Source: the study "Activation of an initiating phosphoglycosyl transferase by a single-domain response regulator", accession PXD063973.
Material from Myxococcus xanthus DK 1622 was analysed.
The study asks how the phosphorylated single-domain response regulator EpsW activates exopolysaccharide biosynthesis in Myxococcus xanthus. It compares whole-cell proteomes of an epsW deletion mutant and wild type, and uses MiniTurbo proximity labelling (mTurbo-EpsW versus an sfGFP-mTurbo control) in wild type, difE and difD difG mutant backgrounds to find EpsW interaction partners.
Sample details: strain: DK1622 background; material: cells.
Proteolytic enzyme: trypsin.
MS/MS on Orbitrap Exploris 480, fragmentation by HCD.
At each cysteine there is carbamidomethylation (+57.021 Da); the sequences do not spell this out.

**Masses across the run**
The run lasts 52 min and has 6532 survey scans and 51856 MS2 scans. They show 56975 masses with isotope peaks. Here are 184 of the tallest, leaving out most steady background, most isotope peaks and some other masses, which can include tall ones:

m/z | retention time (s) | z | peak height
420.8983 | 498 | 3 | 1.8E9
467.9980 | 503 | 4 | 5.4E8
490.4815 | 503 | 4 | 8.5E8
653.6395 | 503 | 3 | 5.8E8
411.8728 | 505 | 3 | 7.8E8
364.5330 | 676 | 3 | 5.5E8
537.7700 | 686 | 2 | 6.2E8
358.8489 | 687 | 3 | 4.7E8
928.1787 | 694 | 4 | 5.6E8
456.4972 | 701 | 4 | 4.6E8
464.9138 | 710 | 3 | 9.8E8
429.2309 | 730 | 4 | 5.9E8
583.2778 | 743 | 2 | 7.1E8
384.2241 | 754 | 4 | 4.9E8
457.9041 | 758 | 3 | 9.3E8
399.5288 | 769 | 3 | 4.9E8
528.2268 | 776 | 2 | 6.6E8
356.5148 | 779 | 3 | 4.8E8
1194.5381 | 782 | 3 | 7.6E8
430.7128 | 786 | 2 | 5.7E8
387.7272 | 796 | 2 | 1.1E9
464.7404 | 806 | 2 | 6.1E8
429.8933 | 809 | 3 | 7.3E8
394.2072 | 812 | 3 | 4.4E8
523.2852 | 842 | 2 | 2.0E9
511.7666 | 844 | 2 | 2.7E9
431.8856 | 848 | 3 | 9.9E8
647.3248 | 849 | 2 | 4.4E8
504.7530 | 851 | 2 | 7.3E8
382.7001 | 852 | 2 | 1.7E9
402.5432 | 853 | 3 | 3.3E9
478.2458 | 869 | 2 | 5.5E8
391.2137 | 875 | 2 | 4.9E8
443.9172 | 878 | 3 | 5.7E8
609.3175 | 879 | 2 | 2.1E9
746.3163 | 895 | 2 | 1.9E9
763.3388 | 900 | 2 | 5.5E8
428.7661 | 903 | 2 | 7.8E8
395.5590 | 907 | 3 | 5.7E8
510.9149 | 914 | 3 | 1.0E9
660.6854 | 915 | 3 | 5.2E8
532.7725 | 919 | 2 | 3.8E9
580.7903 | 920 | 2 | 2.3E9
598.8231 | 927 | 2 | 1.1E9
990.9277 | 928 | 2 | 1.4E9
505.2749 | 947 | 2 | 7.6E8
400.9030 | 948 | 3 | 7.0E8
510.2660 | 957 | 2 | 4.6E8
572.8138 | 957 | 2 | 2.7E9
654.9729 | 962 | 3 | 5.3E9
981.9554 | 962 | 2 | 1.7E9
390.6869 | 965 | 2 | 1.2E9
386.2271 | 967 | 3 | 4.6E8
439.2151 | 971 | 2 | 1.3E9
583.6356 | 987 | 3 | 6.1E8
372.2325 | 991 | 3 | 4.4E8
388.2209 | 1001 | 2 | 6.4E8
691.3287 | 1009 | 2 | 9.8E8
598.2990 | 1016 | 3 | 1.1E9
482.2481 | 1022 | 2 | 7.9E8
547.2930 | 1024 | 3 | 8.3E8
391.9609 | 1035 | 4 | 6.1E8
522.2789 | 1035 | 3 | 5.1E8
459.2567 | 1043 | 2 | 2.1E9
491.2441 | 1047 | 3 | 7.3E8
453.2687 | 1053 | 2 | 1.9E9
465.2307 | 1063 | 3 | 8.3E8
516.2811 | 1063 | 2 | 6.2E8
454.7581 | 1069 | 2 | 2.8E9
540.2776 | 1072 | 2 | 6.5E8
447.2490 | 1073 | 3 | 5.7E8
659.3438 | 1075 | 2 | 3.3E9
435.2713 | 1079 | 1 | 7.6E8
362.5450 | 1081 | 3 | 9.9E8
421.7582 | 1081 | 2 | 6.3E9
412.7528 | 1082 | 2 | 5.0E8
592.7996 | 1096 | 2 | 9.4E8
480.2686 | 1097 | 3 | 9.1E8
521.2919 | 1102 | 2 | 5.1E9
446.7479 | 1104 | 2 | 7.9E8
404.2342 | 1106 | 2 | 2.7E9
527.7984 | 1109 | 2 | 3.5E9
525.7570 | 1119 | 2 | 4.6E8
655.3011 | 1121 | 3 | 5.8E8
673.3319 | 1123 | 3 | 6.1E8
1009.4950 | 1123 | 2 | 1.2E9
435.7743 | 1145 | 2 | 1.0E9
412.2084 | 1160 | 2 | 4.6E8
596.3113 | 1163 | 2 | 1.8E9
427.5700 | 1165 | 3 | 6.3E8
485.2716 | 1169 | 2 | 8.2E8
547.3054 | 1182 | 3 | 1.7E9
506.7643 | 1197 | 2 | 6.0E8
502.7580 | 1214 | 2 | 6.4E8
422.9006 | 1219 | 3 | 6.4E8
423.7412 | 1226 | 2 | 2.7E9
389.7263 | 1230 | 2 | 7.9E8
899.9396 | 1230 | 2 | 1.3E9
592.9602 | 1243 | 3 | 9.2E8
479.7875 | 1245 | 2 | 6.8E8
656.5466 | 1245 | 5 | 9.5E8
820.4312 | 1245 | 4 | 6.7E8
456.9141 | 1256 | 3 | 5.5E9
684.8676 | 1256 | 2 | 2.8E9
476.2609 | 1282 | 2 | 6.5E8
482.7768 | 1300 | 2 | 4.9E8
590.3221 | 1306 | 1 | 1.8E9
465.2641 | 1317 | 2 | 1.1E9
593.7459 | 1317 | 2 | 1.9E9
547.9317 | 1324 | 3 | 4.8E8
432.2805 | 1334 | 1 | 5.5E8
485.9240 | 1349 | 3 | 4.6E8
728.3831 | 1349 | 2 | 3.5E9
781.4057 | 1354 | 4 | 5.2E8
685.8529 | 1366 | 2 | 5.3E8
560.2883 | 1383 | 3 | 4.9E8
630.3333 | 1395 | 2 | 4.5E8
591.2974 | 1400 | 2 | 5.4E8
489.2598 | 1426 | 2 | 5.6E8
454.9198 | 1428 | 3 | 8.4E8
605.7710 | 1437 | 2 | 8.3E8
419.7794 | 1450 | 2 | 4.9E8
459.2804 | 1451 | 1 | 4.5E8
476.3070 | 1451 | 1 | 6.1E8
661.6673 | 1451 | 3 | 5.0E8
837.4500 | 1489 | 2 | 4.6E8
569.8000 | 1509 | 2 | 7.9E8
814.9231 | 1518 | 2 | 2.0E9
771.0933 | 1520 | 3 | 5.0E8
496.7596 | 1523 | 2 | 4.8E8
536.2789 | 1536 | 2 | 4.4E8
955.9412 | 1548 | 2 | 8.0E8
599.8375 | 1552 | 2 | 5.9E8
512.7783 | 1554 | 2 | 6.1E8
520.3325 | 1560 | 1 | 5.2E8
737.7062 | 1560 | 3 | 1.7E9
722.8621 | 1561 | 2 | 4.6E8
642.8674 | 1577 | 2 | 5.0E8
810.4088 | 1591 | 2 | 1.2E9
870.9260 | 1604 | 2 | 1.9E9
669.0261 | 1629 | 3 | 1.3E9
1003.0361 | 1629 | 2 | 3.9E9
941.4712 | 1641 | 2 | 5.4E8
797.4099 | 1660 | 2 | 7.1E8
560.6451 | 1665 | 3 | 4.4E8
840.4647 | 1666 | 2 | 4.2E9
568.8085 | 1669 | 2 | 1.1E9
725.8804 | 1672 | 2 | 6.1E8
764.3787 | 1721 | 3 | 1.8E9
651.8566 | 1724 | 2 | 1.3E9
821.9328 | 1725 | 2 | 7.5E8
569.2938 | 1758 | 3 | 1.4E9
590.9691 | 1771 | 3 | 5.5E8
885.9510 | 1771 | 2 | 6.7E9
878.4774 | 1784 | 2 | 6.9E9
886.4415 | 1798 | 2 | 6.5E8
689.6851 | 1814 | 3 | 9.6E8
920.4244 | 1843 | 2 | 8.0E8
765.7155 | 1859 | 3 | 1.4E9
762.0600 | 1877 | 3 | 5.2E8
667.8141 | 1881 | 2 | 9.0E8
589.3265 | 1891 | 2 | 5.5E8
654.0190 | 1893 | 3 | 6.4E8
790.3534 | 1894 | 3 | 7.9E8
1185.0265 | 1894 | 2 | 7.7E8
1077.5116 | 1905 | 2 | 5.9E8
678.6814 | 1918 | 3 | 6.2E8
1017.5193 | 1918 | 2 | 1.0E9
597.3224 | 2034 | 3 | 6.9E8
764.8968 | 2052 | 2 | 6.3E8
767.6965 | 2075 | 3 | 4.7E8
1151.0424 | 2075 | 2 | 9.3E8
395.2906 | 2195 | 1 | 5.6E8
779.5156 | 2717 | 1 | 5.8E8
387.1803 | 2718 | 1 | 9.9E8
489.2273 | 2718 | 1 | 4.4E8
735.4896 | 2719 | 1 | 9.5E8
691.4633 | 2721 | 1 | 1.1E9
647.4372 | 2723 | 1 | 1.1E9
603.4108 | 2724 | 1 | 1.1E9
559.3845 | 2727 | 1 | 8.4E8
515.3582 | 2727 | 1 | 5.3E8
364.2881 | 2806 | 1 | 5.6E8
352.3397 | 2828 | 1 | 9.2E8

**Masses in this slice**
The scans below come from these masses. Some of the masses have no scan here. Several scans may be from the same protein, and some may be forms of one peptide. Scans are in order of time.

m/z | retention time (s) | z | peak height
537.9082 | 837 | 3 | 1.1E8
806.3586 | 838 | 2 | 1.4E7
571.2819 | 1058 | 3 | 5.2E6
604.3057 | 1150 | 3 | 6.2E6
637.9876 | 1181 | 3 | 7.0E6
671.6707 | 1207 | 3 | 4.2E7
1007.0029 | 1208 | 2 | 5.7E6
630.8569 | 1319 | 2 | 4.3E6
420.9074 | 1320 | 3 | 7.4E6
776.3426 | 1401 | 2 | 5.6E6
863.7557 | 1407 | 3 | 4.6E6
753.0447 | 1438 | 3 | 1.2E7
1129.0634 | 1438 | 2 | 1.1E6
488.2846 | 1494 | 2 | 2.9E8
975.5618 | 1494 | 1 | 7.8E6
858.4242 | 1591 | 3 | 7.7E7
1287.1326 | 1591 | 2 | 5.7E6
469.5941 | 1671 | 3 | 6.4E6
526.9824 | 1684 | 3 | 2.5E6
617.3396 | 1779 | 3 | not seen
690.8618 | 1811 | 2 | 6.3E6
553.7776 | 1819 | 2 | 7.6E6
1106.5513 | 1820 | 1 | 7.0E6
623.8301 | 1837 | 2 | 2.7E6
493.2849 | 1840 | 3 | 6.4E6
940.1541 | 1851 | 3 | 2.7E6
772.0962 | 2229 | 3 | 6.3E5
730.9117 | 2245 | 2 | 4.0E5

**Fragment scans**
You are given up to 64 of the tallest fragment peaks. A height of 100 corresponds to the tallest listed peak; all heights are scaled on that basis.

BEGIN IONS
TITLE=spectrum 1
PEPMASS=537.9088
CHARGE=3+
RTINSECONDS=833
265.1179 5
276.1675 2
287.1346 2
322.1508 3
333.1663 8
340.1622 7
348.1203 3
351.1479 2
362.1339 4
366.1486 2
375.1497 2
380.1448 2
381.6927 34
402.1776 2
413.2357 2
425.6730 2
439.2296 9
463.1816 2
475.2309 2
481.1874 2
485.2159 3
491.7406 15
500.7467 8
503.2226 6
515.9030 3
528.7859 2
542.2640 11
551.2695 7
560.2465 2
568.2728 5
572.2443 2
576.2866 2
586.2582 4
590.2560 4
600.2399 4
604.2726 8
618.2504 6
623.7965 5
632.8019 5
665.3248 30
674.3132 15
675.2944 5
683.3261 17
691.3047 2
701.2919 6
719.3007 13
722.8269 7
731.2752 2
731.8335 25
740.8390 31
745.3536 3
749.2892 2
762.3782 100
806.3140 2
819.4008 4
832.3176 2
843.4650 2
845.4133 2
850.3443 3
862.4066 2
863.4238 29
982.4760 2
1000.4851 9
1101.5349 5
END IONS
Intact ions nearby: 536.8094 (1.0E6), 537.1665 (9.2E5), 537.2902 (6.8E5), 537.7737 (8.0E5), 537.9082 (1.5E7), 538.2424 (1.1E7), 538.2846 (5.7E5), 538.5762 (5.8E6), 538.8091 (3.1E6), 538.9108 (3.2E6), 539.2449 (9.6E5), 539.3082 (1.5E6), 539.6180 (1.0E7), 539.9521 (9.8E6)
Explained peaks: 265.1179 is int. TY; 276.1675 is y2+; 322.1508 is int. THT-H2O; 333.1663 is y5++; 340.1622 is int. THT; 348.1203 is b3+; 362.1339 is int. DTY-H2O; 366.1486 is b6-H2O++; 375.1497 is b6++; 380.1448 is int. DTY; 381.6927 is y6++; 402.1776 is int. YTH; 425.6730 is b7++; 439.2296 is y3+; 491.7406 is y8-H2O++; 500.7467 is y8++; 503.2226 is int. TYTH; 542.2640 is y9-H2O++; 551.2695 is y9++; 568.2728 is y4+; 623.7965 is y10-H2O++; 632.8019 is y10++; 665.3248 is y5+; 674.3132 is y11-H2O++; 683.3261 is y11++; 719.3007 is b12++; 731.2752 is b6-H2O+; 731.8335 is y12-H2O++; 740.8390 is y12++; 745.3536 is y6-NH3+; 749.2892 is b6+; 762.3782 is y6+; 845.4133 is y7-H2O+; 850.3443 is b7+; 863.4238 is y7+; 982.4760 is y8-H2O+; 1000.4851 is y8+; 1101.5349 is y9+
ID: MDTYTHTPPEYTR
Probability: 0.99
Lower-ranked matches: none in contention

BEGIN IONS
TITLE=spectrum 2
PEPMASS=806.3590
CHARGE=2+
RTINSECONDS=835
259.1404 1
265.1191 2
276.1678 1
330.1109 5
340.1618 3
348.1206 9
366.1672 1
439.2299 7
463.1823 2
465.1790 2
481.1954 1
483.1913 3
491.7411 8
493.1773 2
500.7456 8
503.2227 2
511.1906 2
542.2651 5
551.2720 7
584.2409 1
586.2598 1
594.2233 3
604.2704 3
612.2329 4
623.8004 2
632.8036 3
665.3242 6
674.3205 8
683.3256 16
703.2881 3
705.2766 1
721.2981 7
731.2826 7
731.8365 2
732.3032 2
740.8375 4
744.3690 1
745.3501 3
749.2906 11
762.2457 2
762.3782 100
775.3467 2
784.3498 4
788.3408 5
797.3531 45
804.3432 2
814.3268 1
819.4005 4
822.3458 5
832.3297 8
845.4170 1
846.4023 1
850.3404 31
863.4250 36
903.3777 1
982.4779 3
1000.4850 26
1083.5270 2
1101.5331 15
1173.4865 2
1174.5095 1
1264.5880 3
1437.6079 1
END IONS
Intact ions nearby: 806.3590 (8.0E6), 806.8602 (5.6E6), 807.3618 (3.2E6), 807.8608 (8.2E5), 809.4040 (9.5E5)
Same neutral mass as scan 1, at another charge and at about the same time. Shared peaks include scan 1's y7+, y8+, y8++, y9+, y9++, y10++, y11++ and y12++.
Explained peaks: 259.1404 is y2-NH3+; 265.1191 is int. TY; 276.1678 is y2+; 330.1109 is b3-H2O+; 340.1618 is int. THT; 348.1206 is b3+; 366.1672 is int. TYT; 439.2299 is y3+; 481.1954 is int. DTYT; 483.1913 is a4+; 491.7411 is y8-H2O++; 493.1773 is b4-H2O+; 500.7456 is y8++; 503.2227 is int. TYTH; 511.1906 is b4+; 542.2651 is y9-H2O++; 551.2720 is y9++; 584.2409 is a5+; 594.2233 is b5-H2O+; 612.2329 is b5+; 623.8004 is y10-H2O++; 632.8036 is y10++; 665.3242 is y5+; 674.3205 is y11-H2O++; 683.3256 is y11++; 721.2981 is a6+; 731.2826 is b6-H2O+; 731.8365 is y12-H2O++; 740.8375 is y12++; 744.3690 is y6-H2O+; 745.3501 is y6-NH3+; 749.2906 is b6+; 762.3782 is y6+; 797.3531 is precursor-H2O++; 822.3458 is a7+; 832.3297 is b7-H2O+; 845.4170 is y7-H2O+; 846.4023 is y7-NH3+; 850.3404 is b7+; 863.4250 is y7+; 982.4779 is y8-H2O+; 1000.4850 is y8+; 1083.5270 is y9-H2O+; 1101.5331 is y9+; 1173.4865 is b10+; 1264.5880 is y10+; 1437.6079 is b12+
ID: MDTYTHTPPEYTR
Probability: 0.99
Lower-ranked matches: none in contention

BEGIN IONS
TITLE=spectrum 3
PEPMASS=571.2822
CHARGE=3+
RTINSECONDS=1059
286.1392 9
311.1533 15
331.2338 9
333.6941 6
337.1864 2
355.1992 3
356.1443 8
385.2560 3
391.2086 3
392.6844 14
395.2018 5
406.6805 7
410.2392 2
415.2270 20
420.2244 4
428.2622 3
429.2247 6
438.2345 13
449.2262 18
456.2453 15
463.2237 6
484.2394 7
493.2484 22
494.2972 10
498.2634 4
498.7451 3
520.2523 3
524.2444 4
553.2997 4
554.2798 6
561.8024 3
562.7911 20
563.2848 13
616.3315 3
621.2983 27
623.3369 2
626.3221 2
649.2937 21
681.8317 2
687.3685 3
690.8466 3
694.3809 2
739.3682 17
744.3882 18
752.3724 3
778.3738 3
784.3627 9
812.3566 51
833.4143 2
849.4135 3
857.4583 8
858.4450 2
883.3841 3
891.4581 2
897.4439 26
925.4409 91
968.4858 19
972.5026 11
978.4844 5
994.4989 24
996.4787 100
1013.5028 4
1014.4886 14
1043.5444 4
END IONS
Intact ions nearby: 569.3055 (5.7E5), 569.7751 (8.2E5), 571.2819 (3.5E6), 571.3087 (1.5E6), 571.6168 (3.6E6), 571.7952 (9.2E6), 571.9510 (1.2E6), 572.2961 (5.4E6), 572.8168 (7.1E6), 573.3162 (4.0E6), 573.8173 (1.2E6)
Explained peaks: 311.1533 is y5++; 337.1864 is int. EKP-H2O; 355.1992 is int. EKP; 356.1443 is int. PEE; 392.6844 is y6++; 395.2018 is y3+; 449.2262 is y7++; 484.2394 is int. PEEK; 493.2484 is y12+++; 524.2444 is y4+; 561.8024 is y9++; 621.2983 is y5+; 626.3221 is y10++; 681.8317 is y11-H2O++; 690.8466 is y11++; 694.3809 is int. PEEKPI; 739.3682 is y12++; 784.3627 is y6+; 897.4439 is y7+; 994.4989 is y8+
ID: AYPEEKPIYPEGYR
Probability: 0.99
Lower-ranked matches: none in contention

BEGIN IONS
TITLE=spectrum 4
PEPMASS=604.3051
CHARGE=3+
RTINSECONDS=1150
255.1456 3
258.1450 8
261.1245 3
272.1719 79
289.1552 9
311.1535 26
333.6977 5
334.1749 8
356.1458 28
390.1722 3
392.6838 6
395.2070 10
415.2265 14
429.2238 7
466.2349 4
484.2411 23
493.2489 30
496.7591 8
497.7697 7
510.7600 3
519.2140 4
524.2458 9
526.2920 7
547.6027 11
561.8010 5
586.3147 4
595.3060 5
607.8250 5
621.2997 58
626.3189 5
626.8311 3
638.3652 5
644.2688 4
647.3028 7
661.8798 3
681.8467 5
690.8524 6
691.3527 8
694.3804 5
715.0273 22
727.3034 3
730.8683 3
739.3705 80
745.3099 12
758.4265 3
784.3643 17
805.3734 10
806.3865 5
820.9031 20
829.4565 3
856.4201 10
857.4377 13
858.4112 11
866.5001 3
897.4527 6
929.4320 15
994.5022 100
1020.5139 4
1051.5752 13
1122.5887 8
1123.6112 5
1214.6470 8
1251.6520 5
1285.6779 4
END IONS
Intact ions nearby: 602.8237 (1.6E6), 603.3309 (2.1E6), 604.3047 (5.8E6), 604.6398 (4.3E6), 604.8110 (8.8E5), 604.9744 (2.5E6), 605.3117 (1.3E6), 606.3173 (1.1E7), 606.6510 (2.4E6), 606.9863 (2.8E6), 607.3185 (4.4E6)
Against scan 3, the neutral mass is about 99.07 Da heavier. Recurring here: that scan's y6++, y7+, y8+, y9++, y10++, y11++, y12++ and y12+++.
Explained peaks: 258.1450 is int. EK; 261.1245 is int. YP; 311.1535 is y5++; 334.1749 is b3+; 356.1458 is int. PEE; 392.6838 is y6++; 395.2070 is y3+; 484.2411 is int. PEEK; 493.2489 is y12+++; 524.2458 is y4+; 547.6027 is y13+++; 561.8010 is y9++; 621.2997 is y5+; 626.3189 is y10++; 681.8467 is y11-H2O++; 690.8524 is y11++; 691.3527 is y11++ isotope; 694.3804 is int. PEEKPI; 739.3705 is y12++; 784.3643 is y6+; 820.9031 is y13++; 856.4201 is y14++; 897.4527 is y7+; 994.5022 is y8+; 1122.5887 is y9+; 1251.6520 is y10+
ID: VAYPEEKPIYPEGYR
Probability: 0.99
Lower-ranked matches: none in contention

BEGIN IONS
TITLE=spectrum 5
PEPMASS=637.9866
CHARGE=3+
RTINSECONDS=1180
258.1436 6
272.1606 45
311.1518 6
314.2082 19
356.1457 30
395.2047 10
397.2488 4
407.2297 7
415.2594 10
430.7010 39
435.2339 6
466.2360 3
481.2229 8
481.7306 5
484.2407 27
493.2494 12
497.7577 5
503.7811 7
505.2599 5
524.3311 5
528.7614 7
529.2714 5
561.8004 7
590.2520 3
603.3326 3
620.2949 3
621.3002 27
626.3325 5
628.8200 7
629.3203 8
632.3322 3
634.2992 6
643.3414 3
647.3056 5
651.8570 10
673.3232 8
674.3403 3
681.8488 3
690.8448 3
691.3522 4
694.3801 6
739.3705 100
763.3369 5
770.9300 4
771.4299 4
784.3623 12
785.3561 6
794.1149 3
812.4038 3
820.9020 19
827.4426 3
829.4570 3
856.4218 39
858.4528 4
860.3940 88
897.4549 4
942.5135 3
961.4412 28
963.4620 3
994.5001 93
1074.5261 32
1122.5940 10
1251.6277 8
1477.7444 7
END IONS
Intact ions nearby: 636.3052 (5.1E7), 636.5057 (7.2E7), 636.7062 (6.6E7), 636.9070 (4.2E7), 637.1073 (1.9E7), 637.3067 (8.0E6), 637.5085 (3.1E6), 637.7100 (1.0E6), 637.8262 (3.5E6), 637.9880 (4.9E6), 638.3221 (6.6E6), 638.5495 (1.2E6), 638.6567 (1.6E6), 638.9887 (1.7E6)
Against scan 4, this peptide measures about 101.04 Da heavier. Recurring here: scan 4's y8+, y9+, y9++, y10+, y11++, y12++, y13++ and y14++.
Explained peaks: 258.1436 is int. EK; 272.1606 is b3+; 311.1518 is y5++; 356.1457 is int. PEE; 395.2047 is y3+; 484.2407 is int. PEEK; 497.7577 is y8++; 561.8004 is y9++; 621.3002 is y5+; 690.8448 is y11++; 691.3522 is y11++ isotope; 694.3801 is int. PEEKPI; 739.3705 is y12++; 784.3623 is y6+; 820.9020 is y13++; 856.4218 is y14++; 897.4549 is y7+; 994.5001 is y8+; 1122.5940 is y9+; 1251.6277 is y10+; 1477.7444 is y12+
ID: TVAYPEEKPIYPEGYR
Probability: 0.99
Lower-ranked matches: none in contention

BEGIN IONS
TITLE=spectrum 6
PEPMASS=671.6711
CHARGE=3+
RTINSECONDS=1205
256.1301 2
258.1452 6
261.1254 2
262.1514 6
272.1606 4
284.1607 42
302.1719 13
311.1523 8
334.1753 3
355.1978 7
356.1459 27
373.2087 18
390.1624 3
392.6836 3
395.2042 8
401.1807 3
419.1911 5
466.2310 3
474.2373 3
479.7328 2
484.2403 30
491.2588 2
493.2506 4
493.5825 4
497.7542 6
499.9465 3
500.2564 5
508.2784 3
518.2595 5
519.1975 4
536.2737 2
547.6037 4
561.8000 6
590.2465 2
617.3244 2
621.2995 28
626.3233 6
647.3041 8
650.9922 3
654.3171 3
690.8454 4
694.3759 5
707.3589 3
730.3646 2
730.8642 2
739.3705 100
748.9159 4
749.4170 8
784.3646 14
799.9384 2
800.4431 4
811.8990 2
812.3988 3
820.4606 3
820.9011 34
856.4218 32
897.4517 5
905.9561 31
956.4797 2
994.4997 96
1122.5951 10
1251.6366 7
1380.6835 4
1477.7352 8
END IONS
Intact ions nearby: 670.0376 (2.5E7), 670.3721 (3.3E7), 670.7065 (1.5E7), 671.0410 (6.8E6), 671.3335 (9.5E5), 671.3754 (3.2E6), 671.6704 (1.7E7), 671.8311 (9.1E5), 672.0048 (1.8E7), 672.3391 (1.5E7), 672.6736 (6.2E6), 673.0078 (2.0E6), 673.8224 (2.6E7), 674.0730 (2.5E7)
Against scan 5, the neutral mass is about 101.05 Da heavier. Recurring here: scan 5's y9+, y9++, y10+, y11++, y12+, y12++, y13++ and y14++. Shifted by that mass: scan 5's b3+ to 373.2087 (b4+ here).
Explained peaks: 258.1452 is int. EK; 261.1254 is int. YP; 272.1606 is int. TVA; 284.1607 is b3-H2O+; 302.1719 is b3+; 311.1523 is y5++; 334.1753 is int. VAY; 355.1978 is b4-H2O+; 356.1459 is int. PEE; 373.2087 is b4+; 392.6836 is y6++; 395.2042 is y3+; 484.2403 is int. PEEK; 497.7542 is y8++; 508.2784 is a5+; 518.2595 is b5-H2O+; 536.2737 is b5+; 561.8000 is y9++; 621.2995 is y5+; 626.3233 is y10++; 690.8454 is y11++; 694.3759 is int. PEEKPI; 730.3646 is y12-H2O++; 730.8642 is y12-NH3++; 739.3705 is y12++; 784.3646 is y6+; 811.8990 is y13-H2O++; 812.3988 is y13-H2O++ isotope; 820.9011 is y13++; 856.4218 is y14++; 897.4517 is y7+; 905.9561 is y15++; 956.4797 is y16++; 994.4997 is y8+; 1122.5951 is y9+; 1251.6366 is y10+; 1380.6835 is y11+; 1477.7352 is y12+
ID: TTVAYPEEKPIYPEGYR
Probability: 0.99
Lower-ranked matches: none in contention

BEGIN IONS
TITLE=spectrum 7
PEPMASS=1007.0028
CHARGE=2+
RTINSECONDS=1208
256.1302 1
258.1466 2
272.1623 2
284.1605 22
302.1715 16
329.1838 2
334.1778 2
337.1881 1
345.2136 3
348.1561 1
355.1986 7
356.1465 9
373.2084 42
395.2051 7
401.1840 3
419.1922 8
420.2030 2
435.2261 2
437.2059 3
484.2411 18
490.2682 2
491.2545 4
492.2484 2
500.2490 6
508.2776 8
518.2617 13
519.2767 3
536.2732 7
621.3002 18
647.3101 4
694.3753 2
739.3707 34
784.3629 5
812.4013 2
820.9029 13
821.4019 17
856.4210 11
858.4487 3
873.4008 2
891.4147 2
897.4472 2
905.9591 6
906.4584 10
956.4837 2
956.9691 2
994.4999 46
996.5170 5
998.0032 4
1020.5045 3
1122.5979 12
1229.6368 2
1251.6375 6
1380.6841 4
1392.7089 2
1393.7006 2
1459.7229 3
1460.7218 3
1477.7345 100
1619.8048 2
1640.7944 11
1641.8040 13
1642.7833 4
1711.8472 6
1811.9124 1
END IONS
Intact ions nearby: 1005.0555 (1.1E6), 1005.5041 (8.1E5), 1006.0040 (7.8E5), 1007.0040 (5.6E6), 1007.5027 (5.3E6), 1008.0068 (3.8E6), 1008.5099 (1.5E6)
The same neutral mass as scan 6, in a different charge state and at about the same time. Shared peaks include scan 6's y10+, y11+, y12+, y12++, y13++, y14++, y15++ and y16++.
Explained peaks: 258.1466 is int. EK; 272.1623 is int. TVA; 284.1605 is b3-H2O+; 302.1715 is b3+; 334.1778 is int. VAY; 345.2136 is a4+; 355.1986 is b4-H2O+; 356.1465 is int. PEE; 373.2084 is b4+; 395.2051 is y3+; 435.2261 is int. TVAY; 484.2411 is int. PEEK; 508.2776 is a5+; 518.2617 is b5-H2O+; 536.2732 is b5+; 621.3002 is y5+; 694.3753 is int. PEEKPI; 739.3707 is y12++; 784.3629 is y6+; 820.9029 is y13++; 821.4019 is y13++ isotope; 856.4210 is y14++; 873.4008 is b8-H2O+; 891.4147 is b8+; 897.4472 is y7+; 905.9591 is y15++; 906.4584 is y15++ isotope; 956.4837 is y16++; 994.4999 is y8+; 998.0032 is precursor-H2O++; 1122.5979 is y9+; 1229.6368 is b11+; 1251.6375 is y10+; 1380.6841 is y11+; 1392.7089 is b12+; 1393.7006 is b12+ isotope; 1459.7229 is y12-H2O+; 1460.7218 is y12-H2O+ isotope; 1477.7345 is y12+; 1640.7944 is y13+; 1641.8040 is y13+ isotope; 1711.8472 is y14+
ID: TTVAYPEEKPIYPEGYR
Probability: 0.99
Lower-ranked matches: none in contention

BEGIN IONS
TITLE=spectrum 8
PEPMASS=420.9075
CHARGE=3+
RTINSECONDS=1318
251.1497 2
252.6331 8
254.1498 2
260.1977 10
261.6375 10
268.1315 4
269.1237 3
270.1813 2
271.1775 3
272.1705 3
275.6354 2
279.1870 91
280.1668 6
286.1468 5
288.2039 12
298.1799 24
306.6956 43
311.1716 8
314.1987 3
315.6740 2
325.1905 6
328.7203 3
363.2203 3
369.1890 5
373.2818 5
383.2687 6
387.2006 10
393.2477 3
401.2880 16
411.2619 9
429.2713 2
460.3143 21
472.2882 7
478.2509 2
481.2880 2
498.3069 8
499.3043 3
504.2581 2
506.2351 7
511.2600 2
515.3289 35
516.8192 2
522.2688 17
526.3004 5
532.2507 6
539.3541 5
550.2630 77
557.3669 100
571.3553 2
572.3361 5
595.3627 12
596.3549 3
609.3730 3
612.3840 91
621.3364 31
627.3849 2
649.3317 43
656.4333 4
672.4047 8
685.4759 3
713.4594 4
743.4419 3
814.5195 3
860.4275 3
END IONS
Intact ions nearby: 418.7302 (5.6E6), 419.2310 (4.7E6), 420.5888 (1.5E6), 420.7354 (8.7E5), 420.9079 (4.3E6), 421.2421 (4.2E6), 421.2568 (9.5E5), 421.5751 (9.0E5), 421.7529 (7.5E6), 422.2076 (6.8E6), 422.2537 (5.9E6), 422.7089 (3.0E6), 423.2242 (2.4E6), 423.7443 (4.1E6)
Explained peaks: 269.1237 is b2-NH3+; 271.1775 is y2-NH3+; 275.6354 is b4++; 288.2039 is y2+; 298.1799 is y5-NH3++; 306.6956 is y5++; 311.1716 is int. VPN; 325.1905 is int. PNL; 369.1890 is b3-H2O+; 387.2006 is b3+; 401.2880 is y3+; 478.2509 is b8-H2O++; 498.3069 is y4-NH3+; 515.3289 is y4+; 522.2688 is a4+; 532.2507 is b4-H2O+; 550.2630 is b4+; 595.3627 is y5-NH3+; 612.3840 is y5+; 621.3364 is a5+; 649.3317 is b5+; 860.4275 is b7+
ID: ERTYVPNLLR
Probability: 0.99
Lower-ranked matches: none in contention

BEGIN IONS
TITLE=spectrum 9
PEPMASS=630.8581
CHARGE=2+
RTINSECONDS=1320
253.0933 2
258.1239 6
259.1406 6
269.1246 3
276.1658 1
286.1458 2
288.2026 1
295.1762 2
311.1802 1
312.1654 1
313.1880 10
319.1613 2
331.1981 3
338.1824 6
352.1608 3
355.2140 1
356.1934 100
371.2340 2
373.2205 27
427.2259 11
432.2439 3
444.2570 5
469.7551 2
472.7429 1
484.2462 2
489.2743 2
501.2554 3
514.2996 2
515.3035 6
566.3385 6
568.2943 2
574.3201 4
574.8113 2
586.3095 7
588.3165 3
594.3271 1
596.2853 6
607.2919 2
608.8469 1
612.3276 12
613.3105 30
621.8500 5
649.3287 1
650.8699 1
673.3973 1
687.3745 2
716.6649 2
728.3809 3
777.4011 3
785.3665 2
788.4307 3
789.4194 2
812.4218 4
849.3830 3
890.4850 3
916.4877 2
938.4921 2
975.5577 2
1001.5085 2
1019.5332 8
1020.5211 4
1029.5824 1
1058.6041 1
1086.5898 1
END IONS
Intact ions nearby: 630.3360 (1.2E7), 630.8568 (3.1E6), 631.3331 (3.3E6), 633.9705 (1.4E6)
Explained peaks: 269.1246 is b2-NH3+; 286.1458 is b2+; 288.2026 is y2+; 566.3385 is y9++; 621.8500 is precursor-H2O++; 649.3287 is b5+; 975.5577 is y8+; 1086.5898 is b9+
ID: ERTYVPNLLR
Probability: 0.90
Lower-ranked matches: none in contention

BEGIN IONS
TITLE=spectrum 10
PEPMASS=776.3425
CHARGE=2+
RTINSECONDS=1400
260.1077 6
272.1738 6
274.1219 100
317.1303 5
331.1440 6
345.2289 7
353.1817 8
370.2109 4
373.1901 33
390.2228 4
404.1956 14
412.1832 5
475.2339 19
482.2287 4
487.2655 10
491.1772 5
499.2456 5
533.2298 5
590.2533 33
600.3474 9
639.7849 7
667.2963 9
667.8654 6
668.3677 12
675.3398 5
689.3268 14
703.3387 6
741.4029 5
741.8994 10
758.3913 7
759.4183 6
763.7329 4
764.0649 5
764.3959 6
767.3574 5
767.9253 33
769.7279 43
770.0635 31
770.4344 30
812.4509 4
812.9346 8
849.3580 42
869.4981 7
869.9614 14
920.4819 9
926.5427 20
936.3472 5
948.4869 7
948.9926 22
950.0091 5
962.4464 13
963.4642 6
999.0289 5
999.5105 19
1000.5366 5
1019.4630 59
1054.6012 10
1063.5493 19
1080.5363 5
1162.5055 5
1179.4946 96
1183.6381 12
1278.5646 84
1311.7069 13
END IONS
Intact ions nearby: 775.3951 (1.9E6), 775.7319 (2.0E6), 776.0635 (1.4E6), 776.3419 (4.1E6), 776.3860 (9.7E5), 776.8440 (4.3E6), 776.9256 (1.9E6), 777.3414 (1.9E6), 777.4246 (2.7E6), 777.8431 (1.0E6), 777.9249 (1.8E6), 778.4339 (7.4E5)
Explained peaks: 260.1077 is int. VC; 274.1219 is b2+; 317.1303 is int. VCG; 331.1440 is int. CGL; 373.1901 is b3+; 404.1956 is y3+; 475.2339 is y4+; 491.1772 is int. CGLC; 639.7849 is y11++; 689.3268 is y6+; 849.3580 is y7+; 962.4464 is y8+; 1019.4630 is y9+; 1179.4946 is y10+; 1278.5646 is y11+
ID: CIVCGLCVDACPK
Probability: 0.99
Lower-ranked matches: none in contention
Probably mixed in: QLQEQGVGLLGGTPR (2+), giving 272.1738 is y2+; 370.2109 is b3+; 487.2655 is y5+; 600.3474 is y6+; 926.5427 is y10+; 1054.6012 is y11+; 1183.6381 is y12+; 1311.7069 is y13+

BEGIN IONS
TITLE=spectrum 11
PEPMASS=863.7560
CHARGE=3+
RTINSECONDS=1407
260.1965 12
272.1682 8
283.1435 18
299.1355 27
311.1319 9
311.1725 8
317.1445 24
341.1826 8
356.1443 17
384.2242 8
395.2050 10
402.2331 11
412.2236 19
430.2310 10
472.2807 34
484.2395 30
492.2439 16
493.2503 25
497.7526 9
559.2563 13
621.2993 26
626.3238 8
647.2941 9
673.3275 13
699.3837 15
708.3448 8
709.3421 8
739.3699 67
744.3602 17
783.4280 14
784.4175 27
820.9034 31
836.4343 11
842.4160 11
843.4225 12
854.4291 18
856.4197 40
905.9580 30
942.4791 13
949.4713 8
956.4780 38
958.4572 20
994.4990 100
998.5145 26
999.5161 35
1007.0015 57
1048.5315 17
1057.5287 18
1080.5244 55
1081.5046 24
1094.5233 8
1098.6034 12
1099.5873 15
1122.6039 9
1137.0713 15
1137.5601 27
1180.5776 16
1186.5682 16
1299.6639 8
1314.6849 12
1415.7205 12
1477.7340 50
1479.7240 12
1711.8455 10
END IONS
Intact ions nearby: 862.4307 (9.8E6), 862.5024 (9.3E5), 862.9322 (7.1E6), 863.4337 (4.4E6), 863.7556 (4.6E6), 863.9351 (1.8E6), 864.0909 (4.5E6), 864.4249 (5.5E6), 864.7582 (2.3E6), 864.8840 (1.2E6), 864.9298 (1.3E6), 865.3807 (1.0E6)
Compared with scan 6, this peptide measures about 576.25 Da heavier. Shared peaks include scan 6's y9+, y10++, y12+, y12++, y13++, y14++, y15++ and y16++. Shifted by that mass: that scan's b4+ to 949.4713 (b10+ here).
Explained peaks: 299.1355 is b4-H2O+; 317.1445 is b4+; 356.1443 is int. PEE; 395.2050 is y3+; 402.2331 is a5+; 412.2236 is b5-H2O+; 430.2310 is b5+; 484.2395 is int. PEEK; 497.7526 is y8++; 559.2563 is b6-H2O+; 621.2993 is y5+; 626.3238 is y10++; 739.3699 is y12++; 820.9034 is y13++; 856.4197 is y14++; 905.9580 is y15++; 949.4713 is b10+; 956.4780 is y16++; 994.4990 is y8+; 1007.0015 is y17++; 1048.5315 is b11-CH4SO+; 1080.5244 is y18++; 1094.5233 is b11-H2O+; 1122.6039 is y9+; 1137.0713 is y19++; 1180.5776 is y20++; 1477.7340 is y12+; 1711.8455 is y14+
ID: TGASLM(ox)TTVAYPEEKPIYPEGYR
Probability: 0.99
Lower-ranked matches: none in contention
Probably mixed in: EVAELEVDVAGETNPR (2+), giving 673.3275 is y6+; 744.3602 is y7+; 958.4572 is y9+; 1057.5287 is y10+; 1186.5682 is y11+; 1299.6639 is y12+

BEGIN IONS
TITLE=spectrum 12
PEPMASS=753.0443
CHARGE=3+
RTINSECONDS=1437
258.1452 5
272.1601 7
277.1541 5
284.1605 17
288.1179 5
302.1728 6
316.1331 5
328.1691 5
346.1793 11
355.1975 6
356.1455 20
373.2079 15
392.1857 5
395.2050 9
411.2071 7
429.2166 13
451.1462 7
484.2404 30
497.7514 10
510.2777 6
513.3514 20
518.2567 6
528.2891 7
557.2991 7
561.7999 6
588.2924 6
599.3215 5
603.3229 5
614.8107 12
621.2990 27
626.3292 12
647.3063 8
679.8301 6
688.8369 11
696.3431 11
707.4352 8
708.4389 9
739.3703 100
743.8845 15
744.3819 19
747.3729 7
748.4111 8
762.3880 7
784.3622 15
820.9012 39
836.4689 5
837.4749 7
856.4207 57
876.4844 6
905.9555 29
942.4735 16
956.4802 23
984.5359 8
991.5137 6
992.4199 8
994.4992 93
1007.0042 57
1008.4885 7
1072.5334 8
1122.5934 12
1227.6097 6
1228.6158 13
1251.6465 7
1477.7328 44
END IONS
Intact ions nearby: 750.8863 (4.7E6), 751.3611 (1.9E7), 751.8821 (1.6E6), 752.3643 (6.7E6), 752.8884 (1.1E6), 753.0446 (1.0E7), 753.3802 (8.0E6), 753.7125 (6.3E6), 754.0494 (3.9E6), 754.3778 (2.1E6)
Compared with scan 6, the neutral mass is about 244.12 Da heavier. Recurring here: that scan's y9++, y10+, y12+, y12++, y13++, y14++, y15++ and y16++.
Explained peaks: 258.1452 is int. EK; 272.1601 is int. TVA; 277.1541 is int. IY; 284.1605 is int. TTV-H2O; 302.1728 is int. TTV; 328.1691 is b3-H2O+; 346.1793 is b3+; 355.1975 is int. EKP; 356.1455 is int. PEE; 373.2079 is int. TTVA; 395.2050 is y3+; 429.2166 is b4-H2O+; 484.2404 is int. PEEK; 497.7514 is y8++; 528.2891 is b5-H2O+; 561.7999 is y9++; 599.3215 is b6-H2O+; 621.2990 is y5+; 739.3703 is y12++; 747.3729 is precursor-NH3+++; 762.3880 is b7-H2O+; 784.3622 is y6+; 820.9012 is y13++; 856.4207 is y14++; 905.9555 is y15++; 956.4802 is y16++; 994.4992 is y8+; 1007.0042 is y17++; 1122.5934 is y9+; 1251.6465 is y10+; 1477.7328 is y12+
ID: LMTTVAYPEEKPIYPEGYR
Probability: 0.99
Lower-ranked matches: none in contention

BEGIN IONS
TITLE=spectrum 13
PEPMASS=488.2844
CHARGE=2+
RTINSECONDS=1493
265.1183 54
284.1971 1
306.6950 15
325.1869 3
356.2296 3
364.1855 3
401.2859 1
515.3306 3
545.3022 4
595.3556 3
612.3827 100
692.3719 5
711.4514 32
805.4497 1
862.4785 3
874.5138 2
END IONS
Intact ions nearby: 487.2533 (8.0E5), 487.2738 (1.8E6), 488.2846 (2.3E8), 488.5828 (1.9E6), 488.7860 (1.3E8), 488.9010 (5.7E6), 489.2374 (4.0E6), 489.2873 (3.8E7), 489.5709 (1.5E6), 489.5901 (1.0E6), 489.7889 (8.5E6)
Relative to scan 8, the neutral mass is about 285.15 Da lighter. The peaks in common include that scan's y3+, y4+, y5+ and y5++. Shifted by that mass: that scan's b4+ to 265.1183 (b2+ here), b5+ to 364.1855 (b3+ here).
Explained peaks: 265.1183 is b2+; 306.6950 is y5++; 325.1869 is int. PNL; 356.2296 is y6++; 364.1855 is b3+; 401.2859 is y3+; 515.3306 is y4+; 595.3556 is y5-NH3+; 612.3827 is y5+; 711.4514 is y6+; 874.5138 is y7+
ID: TYVPNLLR
Probability: 0.99
Lower-ranked matches: none in contention

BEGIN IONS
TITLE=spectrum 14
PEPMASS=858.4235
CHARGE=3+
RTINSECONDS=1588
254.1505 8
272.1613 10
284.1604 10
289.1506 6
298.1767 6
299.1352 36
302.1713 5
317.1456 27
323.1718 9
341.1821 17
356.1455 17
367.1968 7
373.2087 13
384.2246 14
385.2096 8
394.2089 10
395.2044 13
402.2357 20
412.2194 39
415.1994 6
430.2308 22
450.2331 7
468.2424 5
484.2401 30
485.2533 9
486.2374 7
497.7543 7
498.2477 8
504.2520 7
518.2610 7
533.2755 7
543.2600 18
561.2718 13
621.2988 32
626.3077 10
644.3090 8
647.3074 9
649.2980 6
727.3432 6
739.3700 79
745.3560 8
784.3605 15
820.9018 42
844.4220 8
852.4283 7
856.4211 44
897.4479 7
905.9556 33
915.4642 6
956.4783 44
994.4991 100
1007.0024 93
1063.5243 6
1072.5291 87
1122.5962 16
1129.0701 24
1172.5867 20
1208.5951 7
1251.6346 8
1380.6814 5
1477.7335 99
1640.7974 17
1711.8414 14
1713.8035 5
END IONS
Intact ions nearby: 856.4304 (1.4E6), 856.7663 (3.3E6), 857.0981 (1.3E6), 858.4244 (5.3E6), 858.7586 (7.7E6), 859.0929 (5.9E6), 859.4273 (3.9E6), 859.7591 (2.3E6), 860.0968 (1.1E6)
Against scan 11, the neutral mass is about 16.00 Da lighter. Shared peaks include scan 11's y12+, y12++, y13++, y14+, y14++, y15++, y16++ and y17++. Shifted by that mass, divided by the ion's charge: that scan's y18++ to 1072.5291, y19++ to 1129.0701, y20++ to 1172.5867.
Explained peaks: 254.1505 is int. ASL-H2O; 272.1613 is int. ASL; 284.1604 is int. TTV-H2O; 289.1506 is a4+; 299.1352 is b4-H2O+; 302.1713 is int. TTV; 317.1456 is b4+; 356.1455 is int. PEE; 373.2087 is int. TTVA; 395.2044 is y3+; 402.2357 is a5+; 412.2194 is b5-H2O+; 430.2308 is b5+; 484.2401 is int. PEEK; 497.7543 is y8++; 533.2755 is a6+; 543.2600 is b6-H2O+; 561.2718 is b6+; 621.2988 is y5+; 644.3090 is b7-H2O+; 739.3700 is y12++; 745.3560 is b8-H2O+; 784.3605 is y6+; 820.9018 is y13++; 844.4220 is b9-H2O+; 852.4283 is precursor-H2O+++; 856.4211 is y14++; 897.4479 is y7+; 905.9556 is y15++; 915.4642 is b10-H2O+; 956.4783 is y16++; 994.4991 is y8+; 1007.0024 is y17++; 1063.5243 is y18-H2O++; 1072.5291 is y18++; 1122.5962 is y9+; 1129.0701 is y19++; 1172.5867 is y20++; 1251.6346 is y10+; 1380.6814 is y11+; 1477.7335 is y12+; 1640.7974 is y13+; 1711.8414 is y14+
ID: TGASLMTTVAYPEEKPIYPEGYR
Probability: 0.99
Lower-ranked matches: none in contention

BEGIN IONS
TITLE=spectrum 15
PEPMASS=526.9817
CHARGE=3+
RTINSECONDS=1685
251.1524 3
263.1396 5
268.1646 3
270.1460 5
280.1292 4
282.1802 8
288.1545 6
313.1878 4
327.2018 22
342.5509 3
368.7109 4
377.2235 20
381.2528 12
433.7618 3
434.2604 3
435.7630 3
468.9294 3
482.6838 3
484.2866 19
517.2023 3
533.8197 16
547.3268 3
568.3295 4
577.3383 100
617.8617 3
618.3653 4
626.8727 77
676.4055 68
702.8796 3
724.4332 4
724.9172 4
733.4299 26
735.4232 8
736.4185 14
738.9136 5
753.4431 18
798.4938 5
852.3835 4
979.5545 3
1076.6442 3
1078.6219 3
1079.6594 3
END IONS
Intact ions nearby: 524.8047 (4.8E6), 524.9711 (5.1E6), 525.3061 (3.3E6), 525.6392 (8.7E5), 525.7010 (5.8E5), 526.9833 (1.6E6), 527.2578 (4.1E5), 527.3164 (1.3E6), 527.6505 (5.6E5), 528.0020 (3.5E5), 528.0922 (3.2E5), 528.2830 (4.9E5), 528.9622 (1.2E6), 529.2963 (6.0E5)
Explained peaks: 270.1460 is int. SVT-H2O; 288.1545 is int. SVT; 313.1878 is int. NVV; 327.2018 is b3+; 368.7109 is y6-NH3++; 377.2235 is y6++; 433.7618 is y7++; 484.2866 is y8++; 533.8197 is y9++; 568.3295 is y10-H2O++; 577.3383 is y10++; 617.8617 is y11-H2O++; 618.3653 is y11-NH3++; 626.8727 is y11++; 676.4055 is y12++; 724.4332 is y13-H2O++; 724.9172 is y13-NH3++; 733.4299 is y13++; 735.4232 is y6-H2O+; 736.4185 is y6-NH3+; 753.4431 is y6+
ID: LNVVSVTLPPLRDR
Probability: 0.99
Lower-ranked matches: none in contention

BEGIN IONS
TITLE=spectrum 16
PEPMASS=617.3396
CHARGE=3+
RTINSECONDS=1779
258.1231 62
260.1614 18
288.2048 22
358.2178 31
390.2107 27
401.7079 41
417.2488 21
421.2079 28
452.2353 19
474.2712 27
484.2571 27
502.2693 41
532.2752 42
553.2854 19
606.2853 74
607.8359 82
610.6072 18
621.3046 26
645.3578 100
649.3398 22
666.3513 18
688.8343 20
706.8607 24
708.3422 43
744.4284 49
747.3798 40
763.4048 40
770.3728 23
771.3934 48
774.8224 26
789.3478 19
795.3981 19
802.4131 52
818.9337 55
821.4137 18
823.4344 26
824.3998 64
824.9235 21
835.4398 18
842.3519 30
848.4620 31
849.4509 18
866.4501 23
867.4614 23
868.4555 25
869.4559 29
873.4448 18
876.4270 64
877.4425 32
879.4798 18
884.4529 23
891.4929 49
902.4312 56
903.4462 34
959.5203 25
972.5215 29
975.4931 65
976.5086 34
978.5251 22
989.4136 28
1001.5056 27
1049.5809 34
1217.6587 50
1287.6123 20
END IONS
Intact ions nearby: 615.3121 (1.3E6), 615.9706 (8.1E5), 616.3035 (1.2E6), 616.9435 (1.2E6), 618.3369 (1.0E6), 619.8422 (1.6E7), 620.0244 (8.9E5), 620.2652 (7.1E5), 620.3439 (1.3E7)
Explained peaks: 288.2048 is y2+; 417.2488 is y3+; 421.2079 is int. EKY; 532.2752 is y4+; 645.3578 is y5+; 744.4284 is y6+; 867.4614 is y14-NH3++; 891.4929 is y7+; 959.5203 is b8+; 1217.6587 is y10+
ID: VIEKYPTQFVIDELR
Probability: 0.99
Lower-ranked matches: none in contention

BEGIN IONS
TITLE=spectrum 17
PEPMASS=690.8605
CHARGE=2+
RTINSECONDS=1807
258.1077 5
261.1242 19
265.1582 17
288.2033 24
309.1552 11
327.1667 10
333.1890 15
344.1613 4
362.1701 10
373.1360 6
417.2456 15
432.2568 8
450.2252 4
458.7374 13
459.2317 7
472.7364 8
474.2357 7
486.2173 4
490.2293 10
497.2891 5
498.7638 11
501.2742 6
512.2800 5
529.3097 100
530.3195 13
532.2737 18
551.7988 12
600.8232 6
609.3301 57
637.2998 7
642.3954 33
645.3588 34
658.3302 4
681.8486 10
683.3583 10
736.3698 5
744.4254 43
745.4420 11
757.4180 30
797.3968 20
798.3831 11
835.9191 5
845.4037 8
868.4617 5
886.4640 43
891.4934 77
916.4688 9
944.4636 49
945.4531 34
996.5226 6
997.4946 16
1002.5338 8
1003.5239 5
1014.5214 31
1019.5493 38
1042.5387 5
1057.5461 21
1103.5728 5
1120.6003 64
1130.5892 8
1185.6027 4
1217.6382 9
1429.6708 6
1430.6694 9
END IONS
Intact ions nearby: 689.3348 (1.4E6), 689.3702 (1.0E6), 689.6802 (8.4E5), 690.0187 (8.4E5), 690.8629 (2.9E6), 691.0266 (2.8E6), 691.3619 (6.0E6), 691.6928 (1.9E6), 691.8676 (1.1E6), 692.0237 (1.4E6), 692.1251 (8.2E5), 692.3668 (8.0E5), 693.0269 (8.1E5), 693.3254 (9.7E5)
Against scan 16, the neutral mass is about 469.29 Da lighter. Recurring here: scan 16's y2+, y3+, y4+, y5+, y6+ and y7+. Moved by the same mass: scan 16's b8+ to 490.2293 (b4+ here).
Explained peaks: 261.1242 is b2+; 288.2033 is y2+; 309.1552 is int. PTQ-H2O; 327.1667 is int. PTQ; 344.1613 is b3-H2O+; 362.1701 is b3+; 417.2456 is y3+; 474.2357 is int. PTQF; 490.2293 is b4+; 501.2742 is y8-H2O++; 532.2737 is y4+; 551.7988 is y9-H2O++; 600.8232 is y10-NH3++; 609.3301 is y10++; 637.2998 is b5+; 645.3588 is y5+; 681.8486 is precursor-H2O++; 736.3698 is b6+; 744.4254 is y6+; 891.4934 is y7+; 1002.5338 is y8-NH3+; 1019.5493 is y8+; 1103.5728 is y9-NH3+; 1120.6003 is y9+
ID: YPTQFVIDELR
Probability: 0.99
Lower-ranked matches: none in contention
Probably mixed in: VLFHGENFLQEDLPVGTR (3+), giving 333.1890 is y3+; 432.2568 is y4+; 497.2891 is b4+; 529.3097 is y5+; 642.3954 is y6+; 757.4180 is y7+; 797.3968 is b7+; 886.4640 is y8+; 944.4636 is b8+; 1014.5214 is y9+; 1057.5461 is b9+; 1185.6027 is b10+; 1429.6708 is b12+

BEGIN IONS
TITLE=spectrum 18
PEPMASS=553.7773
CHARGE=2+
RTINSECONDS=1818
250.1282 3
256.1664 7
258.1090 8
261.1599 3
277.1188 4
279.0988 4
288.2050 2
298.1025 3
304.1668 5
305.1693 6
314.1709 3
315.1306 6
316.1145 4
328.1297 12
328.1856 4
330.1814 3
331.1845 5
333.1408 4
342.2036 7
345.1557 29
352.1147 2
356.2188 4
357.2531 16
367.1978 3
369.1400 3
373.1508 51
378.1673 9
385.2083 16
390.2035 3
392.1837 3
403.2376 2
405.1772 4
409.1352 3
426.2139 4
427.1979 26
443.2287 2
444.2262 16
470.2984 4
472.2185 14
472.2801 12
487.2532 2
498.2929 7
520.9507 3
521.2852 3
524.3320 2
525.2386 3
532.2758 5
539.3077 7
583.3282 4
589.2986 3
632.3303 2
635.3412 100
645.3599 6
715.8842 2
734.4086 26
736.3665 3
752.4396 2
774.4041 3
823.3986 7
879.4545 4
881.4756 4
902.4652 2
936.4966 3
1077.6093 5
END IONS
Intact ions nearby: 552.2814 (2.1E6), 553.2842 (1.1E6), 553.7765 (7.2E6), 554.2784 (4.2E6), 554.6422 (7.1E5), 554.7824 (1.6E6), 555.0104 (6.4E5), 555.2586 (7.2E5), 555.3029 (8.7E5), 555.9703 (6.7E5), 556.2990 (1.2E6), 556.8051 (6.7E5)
Explained peaks: 279.0988 is int. YD; 345.1557 is a3+; 357.2531 is y3+; 373.1508 is b3+; 378.1673 is int. VYD; 392.1837 is int. YDI; 444.2262 is a4+; 472.2185 is b4+; 472.2801 is y4+; 525.2386 is int. FVYD; 635.3412 is y5+; 734.4086 is y6+; 881.4756 is y7+
ID: (pyro)-QNFVYDIPK
Probability: 0.98
Lower-ranked matches: none in contention

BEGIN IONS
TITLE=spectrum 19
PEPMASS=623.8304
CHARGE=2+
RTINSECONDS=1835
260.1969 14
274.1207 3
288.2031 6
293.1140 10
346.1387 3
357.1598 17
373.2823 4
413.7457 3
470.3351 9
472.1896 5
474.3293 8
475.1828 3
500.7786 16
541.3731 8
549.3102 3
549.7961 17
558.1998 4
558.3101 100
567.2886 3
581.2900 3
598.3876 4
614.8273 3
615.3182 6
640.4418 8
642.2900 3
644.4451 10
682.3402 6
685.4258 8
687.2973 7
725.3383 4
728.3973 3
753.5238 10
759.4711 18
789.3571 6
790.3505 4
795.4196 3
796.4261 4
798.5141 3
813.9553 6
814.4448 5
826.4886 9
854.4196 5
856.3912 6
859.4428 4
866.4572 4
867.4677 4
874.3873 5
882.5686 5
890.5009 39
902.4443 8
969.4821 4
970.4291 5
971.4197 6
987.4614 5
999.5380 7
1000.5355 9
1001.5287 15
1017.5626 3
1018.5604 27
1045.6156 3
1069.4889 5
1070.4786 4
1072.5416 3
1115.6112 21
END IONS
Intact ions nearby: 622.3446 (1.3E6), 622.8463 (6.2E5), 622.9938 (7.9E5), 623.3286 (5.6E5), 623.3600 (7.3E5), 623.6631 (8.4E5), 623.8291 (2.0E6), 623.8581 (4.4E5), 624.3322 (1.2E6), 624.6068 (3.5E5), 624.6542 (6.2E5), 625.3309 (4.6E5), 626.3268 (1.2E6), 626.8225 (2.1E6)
Explained peaks: 260.1969 is y2+; 357.1598 is b3+; 373.2823 is y3+; 472.1896 is int. PQMD; 474.3293 is y4+; 500.7786 is y9-H2O++; 549.3102 is y10-H2O++; 549.7961 is y10-NH3++; 558.3101 is y10++; 614.8273 is precursor-H2O++; 615.3182 is precursor-NH3++; 642.2900 is int. PQMDGL; 759.4711 is y7+; 874.3873 is b8+; 890.5009 is y8+; 970.4291 is b9-NH3+; 987.4614 is b9+; 1001.5287 is y9-NH3+; 1018.5604 is y9+; 1115.6112 is y10+
ID: MPQMDGLTLLK
Probability: 0.99
Lower-ranked matches: none in contention
Probably mixed in: FTGRPDDLVALTEAYAK (3+), giving 581.2900 is y5+; 682.3402 is y6+; 789.3571 is b7+; 866.4572 is y8+; 1072.5416 is b10+

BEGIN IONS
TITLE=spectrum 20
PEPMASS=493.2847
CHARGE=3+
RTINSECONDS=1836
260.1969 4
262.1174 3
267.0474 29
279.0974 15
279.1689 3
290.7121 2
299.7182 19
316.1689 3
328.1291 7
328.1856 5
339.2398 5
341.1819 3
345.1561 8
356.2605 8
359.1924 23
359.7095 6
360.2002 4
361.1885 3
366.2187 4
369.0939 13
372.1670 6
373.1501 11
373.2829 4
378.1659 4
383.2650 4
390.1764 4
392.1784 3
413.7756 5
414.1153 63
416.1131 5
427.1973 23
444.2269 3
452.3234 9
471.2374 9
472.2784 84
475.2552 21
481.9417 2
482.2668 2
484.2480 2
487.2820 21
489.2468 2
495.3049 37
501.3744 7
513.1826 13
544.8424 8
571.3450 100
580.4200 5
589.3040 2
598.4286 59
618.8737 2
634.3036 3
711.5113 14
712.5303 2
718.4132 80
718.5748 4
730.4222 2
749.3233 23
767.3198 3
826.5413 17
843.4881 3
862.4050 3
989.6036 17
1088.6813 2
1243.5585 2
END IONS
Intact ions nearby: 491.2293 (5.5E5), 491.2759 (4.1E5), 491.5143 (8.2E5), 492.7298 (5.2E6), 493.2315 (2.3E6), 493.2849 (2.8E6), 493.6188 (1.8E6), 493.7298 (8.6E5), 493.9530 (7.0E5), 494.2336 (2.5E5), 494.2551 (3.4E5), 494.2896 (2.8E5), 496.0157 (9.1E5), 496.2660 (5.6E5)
Explained peaks: 260.1969 is y2+; 299.7182 is y5++; 339.2398 is int. IPK; 356.2605 is y6++; 361.1885 is int. NFV; 372.1670 is b3-H2O+; 373.1501 is b3-NH3+; 373.2829 is y3+; 378.1659 is int. VYD; 390.1764 is b3+; 413.7756 is y7++; 452.3234 is int. IPKL; 471.2374 is b4-H2O+; 487.2820 is precursor-H2O+++; 489.2468 is b4+; 495.3049 is y8++; 501.3744 is y4+; 544.8424 is y9++; 598.4286 is y5+; 634.3036 is b5-H2O+; 711.5113 is y6+; 749.3233 is b6-H2O+; 826.5413 is y7+; 862.4050 is b7-H2O+; 989.6036 is y8+; 1088.6813 is y9+
ID: QNFVYDIPKLLK
Probability: 0.99
Lower-ranked matches: none in contention

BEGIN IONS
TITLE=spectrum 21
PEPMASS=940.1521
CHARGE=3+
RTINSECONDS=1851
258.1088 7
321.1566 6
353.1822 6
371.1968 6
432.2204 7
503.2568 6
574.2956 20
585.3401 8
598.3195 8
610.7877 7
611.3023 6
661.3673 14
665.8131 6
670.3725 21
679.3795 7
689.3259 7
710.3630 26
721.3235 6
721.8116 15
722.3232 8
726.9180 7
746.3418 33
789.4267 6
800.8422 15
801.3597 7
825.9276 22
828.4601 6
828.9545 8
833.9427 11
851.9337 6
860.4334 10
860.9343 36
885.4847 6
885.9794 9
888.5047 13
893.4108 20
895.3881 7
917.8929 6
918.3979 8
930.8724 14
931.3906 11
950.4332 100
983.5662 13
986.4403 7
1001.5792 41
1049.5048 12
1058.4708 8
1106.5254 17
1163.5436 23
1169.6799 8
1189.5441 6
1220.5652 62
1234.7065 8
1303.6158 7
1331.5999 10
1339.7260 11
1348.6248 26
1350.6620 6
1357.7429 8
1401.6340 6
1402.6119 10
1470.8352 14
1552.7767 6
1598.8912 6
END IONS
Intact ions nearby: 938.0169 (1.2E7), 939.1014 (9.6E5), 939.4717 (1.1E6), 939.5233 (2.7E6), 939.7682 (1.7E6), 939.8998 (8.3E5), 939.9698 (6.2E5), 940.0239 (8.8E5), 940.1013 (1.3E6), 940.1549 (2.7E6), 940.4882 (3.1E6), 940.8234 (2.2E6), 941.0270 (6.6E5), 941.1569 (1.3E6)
Explained peaks: 258.1088 is b2+; 353.1822 is b3-H2O+; 371.1968 is b3+; 432.2204 is y3+; 503.2568 is y4+; 574.2956 is y5+; 585.3401 is b11++; 598.3195 is int. PASTLQ; 610.7877 is y13++; 665.8131 is y14-H2O++; 670.3725 is b13-H2O++; 679.3795 is b13++; 689.3259 is y6+; 726.9180 is b14-H2O++; 746.3418 is y7+; 789.4267 is b7+; 828.4601 is b16++; 828.9545 is b16++ isotope; 885.4847 is b18++; 885.9794 is b18++ isotope; 888.5047 is b8+; 893.4108 is y8+; 950.4332 is y9+; 983.5662 is b9-H2O+; 1001.5792 is b9+; 1049.5048 is y10+; 1106.5254 is y11+; 1163.5436 is y12+; 1169.6799 is b11+; 1220.5652 is y13+; 1331.5999 is y14-NH3+; 1339.7260 is b13-H2O+; 1348.6248 is y14+; 1357.7429 is b13+; 1470.8352 is b14+; 1598.8912 is b15+
ID: EQLAPHLVLPASTLQGGGVGFGDAAQER
Probability: 0.99
Lower-ranked matches: none in contention

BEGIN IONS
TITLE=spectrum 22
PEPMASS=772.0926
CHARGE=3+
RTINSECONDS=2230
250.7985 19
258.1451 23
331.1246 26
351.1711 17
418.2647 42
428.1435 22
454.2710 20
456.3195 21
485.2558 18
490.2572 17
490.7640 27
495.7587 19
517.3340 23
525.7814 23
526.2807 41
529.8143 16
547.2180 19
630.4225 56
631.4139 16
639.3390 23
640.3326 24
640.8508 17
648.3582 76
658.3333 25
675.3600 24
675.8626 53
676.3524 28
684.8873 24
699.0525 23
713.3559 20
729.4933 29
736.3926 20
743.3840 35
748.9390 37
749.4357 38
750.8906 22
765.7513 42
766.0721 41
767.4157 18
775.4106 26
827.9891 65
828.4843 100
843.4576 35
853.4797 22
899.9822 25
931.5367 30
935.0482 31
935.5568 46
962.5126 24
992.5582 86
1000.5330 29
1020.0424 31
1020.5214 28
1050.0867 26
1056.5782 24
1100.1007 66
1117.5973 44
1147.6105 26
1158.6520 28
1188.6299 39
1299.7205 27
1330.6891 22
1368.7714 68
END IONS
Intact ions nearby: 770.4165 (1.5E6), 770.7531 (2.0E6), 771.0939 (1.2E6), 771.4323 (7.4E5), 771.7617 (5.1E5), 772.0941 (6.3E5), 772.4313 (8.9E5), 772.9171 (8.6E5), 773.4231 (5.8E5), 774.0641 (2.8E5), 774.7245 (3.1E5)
Explained peaks: 331.1246 is b4+; 418.2647 is y4+; 428.1435 is b5-NH3+; 517.3340 is y5+; 630.4225 is y6+; 684.8873 is y13++; 729.4933 is y7+; 748.9390 is y14++; 749.4357 is y14++ isotope; 935.5568 is y17++; 992.5582 is y18++; 1050.0867 is y19++; 1158.6520 is y11+; 1368.7714 is y13+
ID: SGADNFLLKPLDADQVLVTLGK
Probability: 0.90
Lower-ranked matches: none in contention

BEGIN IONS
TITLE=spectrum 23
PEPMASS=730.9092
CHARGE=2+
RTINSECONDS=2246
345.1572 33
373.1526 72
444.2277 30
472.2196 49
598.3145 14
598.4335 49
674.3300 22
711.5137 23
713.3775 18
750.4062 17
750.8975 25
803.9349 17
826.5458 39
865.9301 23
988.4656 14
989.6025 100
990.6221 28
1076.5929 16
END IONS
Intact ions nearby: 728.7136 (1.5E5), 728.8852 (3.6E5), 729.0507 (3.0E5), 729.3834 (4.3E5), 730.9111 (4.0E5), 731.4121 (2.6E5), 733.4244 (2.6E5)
Relative to scan 20, this peptide measures about 17.03 Da lighter. The peaks in common include scan 20's y5+, y6+, y7+ and y8+. Shifted by that mass: that scan's b3+ to 373.1526, b4+ to 472.2196.
Explained peaks: 345.1572 is a3+; 373.1526 is b3+; 444.2277 is a4+; 472.2196 is b4+; 598.4335 is y5+; 711.5137 is y6+; 826.5458 is y7+; 989.6025 is y8+
ID: (pyro)-QNFVYDIPKLLK
Probability: 0.90
Lower-ranked matches: none in contention

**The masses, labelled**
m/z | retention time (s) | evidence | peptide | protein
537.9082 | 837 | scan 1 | MDTYTHTPPEYTR | nuoI
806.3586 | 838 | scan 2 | MDTYTHTPPEYTR | nuoI
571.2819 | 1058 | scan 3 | AYPEEKPIYPEGYR | nuoI
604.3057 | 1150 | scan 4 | VAYPEEKPIYPEGYR | nuoI
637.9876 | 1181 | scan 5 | TVAYPEEKPIYPEGYR | nuoI
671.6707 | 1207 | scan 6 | TTVAYPEEKPIYPEGYR | nuoI
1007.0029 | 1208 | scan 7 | TTVAYPEEKPIYPEGYR | nuoI
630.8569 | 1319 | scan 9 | ERTYVPNLLR | nuoI
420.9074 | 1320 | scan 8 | ERTYVPNLLR | nuoI
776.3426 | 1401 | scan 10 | CIVCGLCVDACPK | nuoI
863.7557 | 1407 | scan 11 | TGASLM(ox)TTVAYPEEKPIYPEGYR | nuoI
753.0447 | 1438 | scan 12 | LMTTVAYPEEKPIYPEGYR | nuoI
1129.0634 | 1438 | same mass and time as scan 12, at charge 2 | LMTTVAYPEEKPIYPEGYR | nuoI
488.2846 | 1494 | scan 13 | TYVPNLLR | nuoI
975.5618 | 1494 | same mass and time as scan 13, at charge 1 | TYVPNLLR | nuoI
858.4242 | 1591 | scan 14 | TGASLMTTVAYPEEKPIYPEGYR | nuoI
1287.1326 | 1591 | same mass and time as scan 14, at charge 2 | TGASLMTTVAYPEEKPIYPEGYR | nuoI
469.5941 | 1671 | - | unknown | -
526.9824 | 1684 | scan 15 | LNVVSVTLPPLRDR | Sigma-54 dependent DNA-binding response regulator (Q1D4K8)
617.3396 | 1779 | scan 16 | VIEKYPTQFVIDELR | nuoI
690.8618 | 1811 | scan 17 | YPTQFVIDELR | nuoI
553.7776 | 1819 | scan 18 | (pyro)-QNFVYDIPK | nuoI
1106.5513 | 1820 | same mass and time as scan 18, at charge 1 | (pyro)-QNFVYDIPK | nuoI
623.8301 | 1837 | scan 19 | MPQMDGLTLLK | Sigma-54 dependent DNA-binding response regulator (Q1D4K8)
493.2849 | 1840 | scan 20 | QNFVYDIPKLLK | nuoI
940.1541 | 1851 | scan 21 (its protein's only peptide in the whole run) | EQLAPHLVLPASTLQGGGVGFGDAAQER | Zinc ribbon domain-containing protein (Q1DAV4) (rests on one peptide)
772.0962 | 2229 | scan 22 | SGADNFLLKPLDADQVLVTLGK | Sigma-54 dependent DNA-binding response regulator (Q1D4K8)
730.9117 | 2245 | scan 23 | (pyro)-QNFVYDIPKLLK | nuoI

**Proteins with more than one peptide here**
- Scans 1, 2, 3, 4, 5, 6, 7, 8, 9, 10, 11, 12, 13, 14, 16, 17, 18, 20 and 23: 14 peptides of NADH-quinone oxidoreductase subunit I (nuoI, Q1D8T0). These scans cover residues 15-24, 51-73, 121-148 and 153-177 of its 254 residues.
- Scans 15, 19 and 22: 3 peptides of Sigma-54 dependent DNA-binding response regulator (MXAN_4240, Q1D4K8). These scans cover residues 57-67, 96-117 and 306-319 of its 471 residues.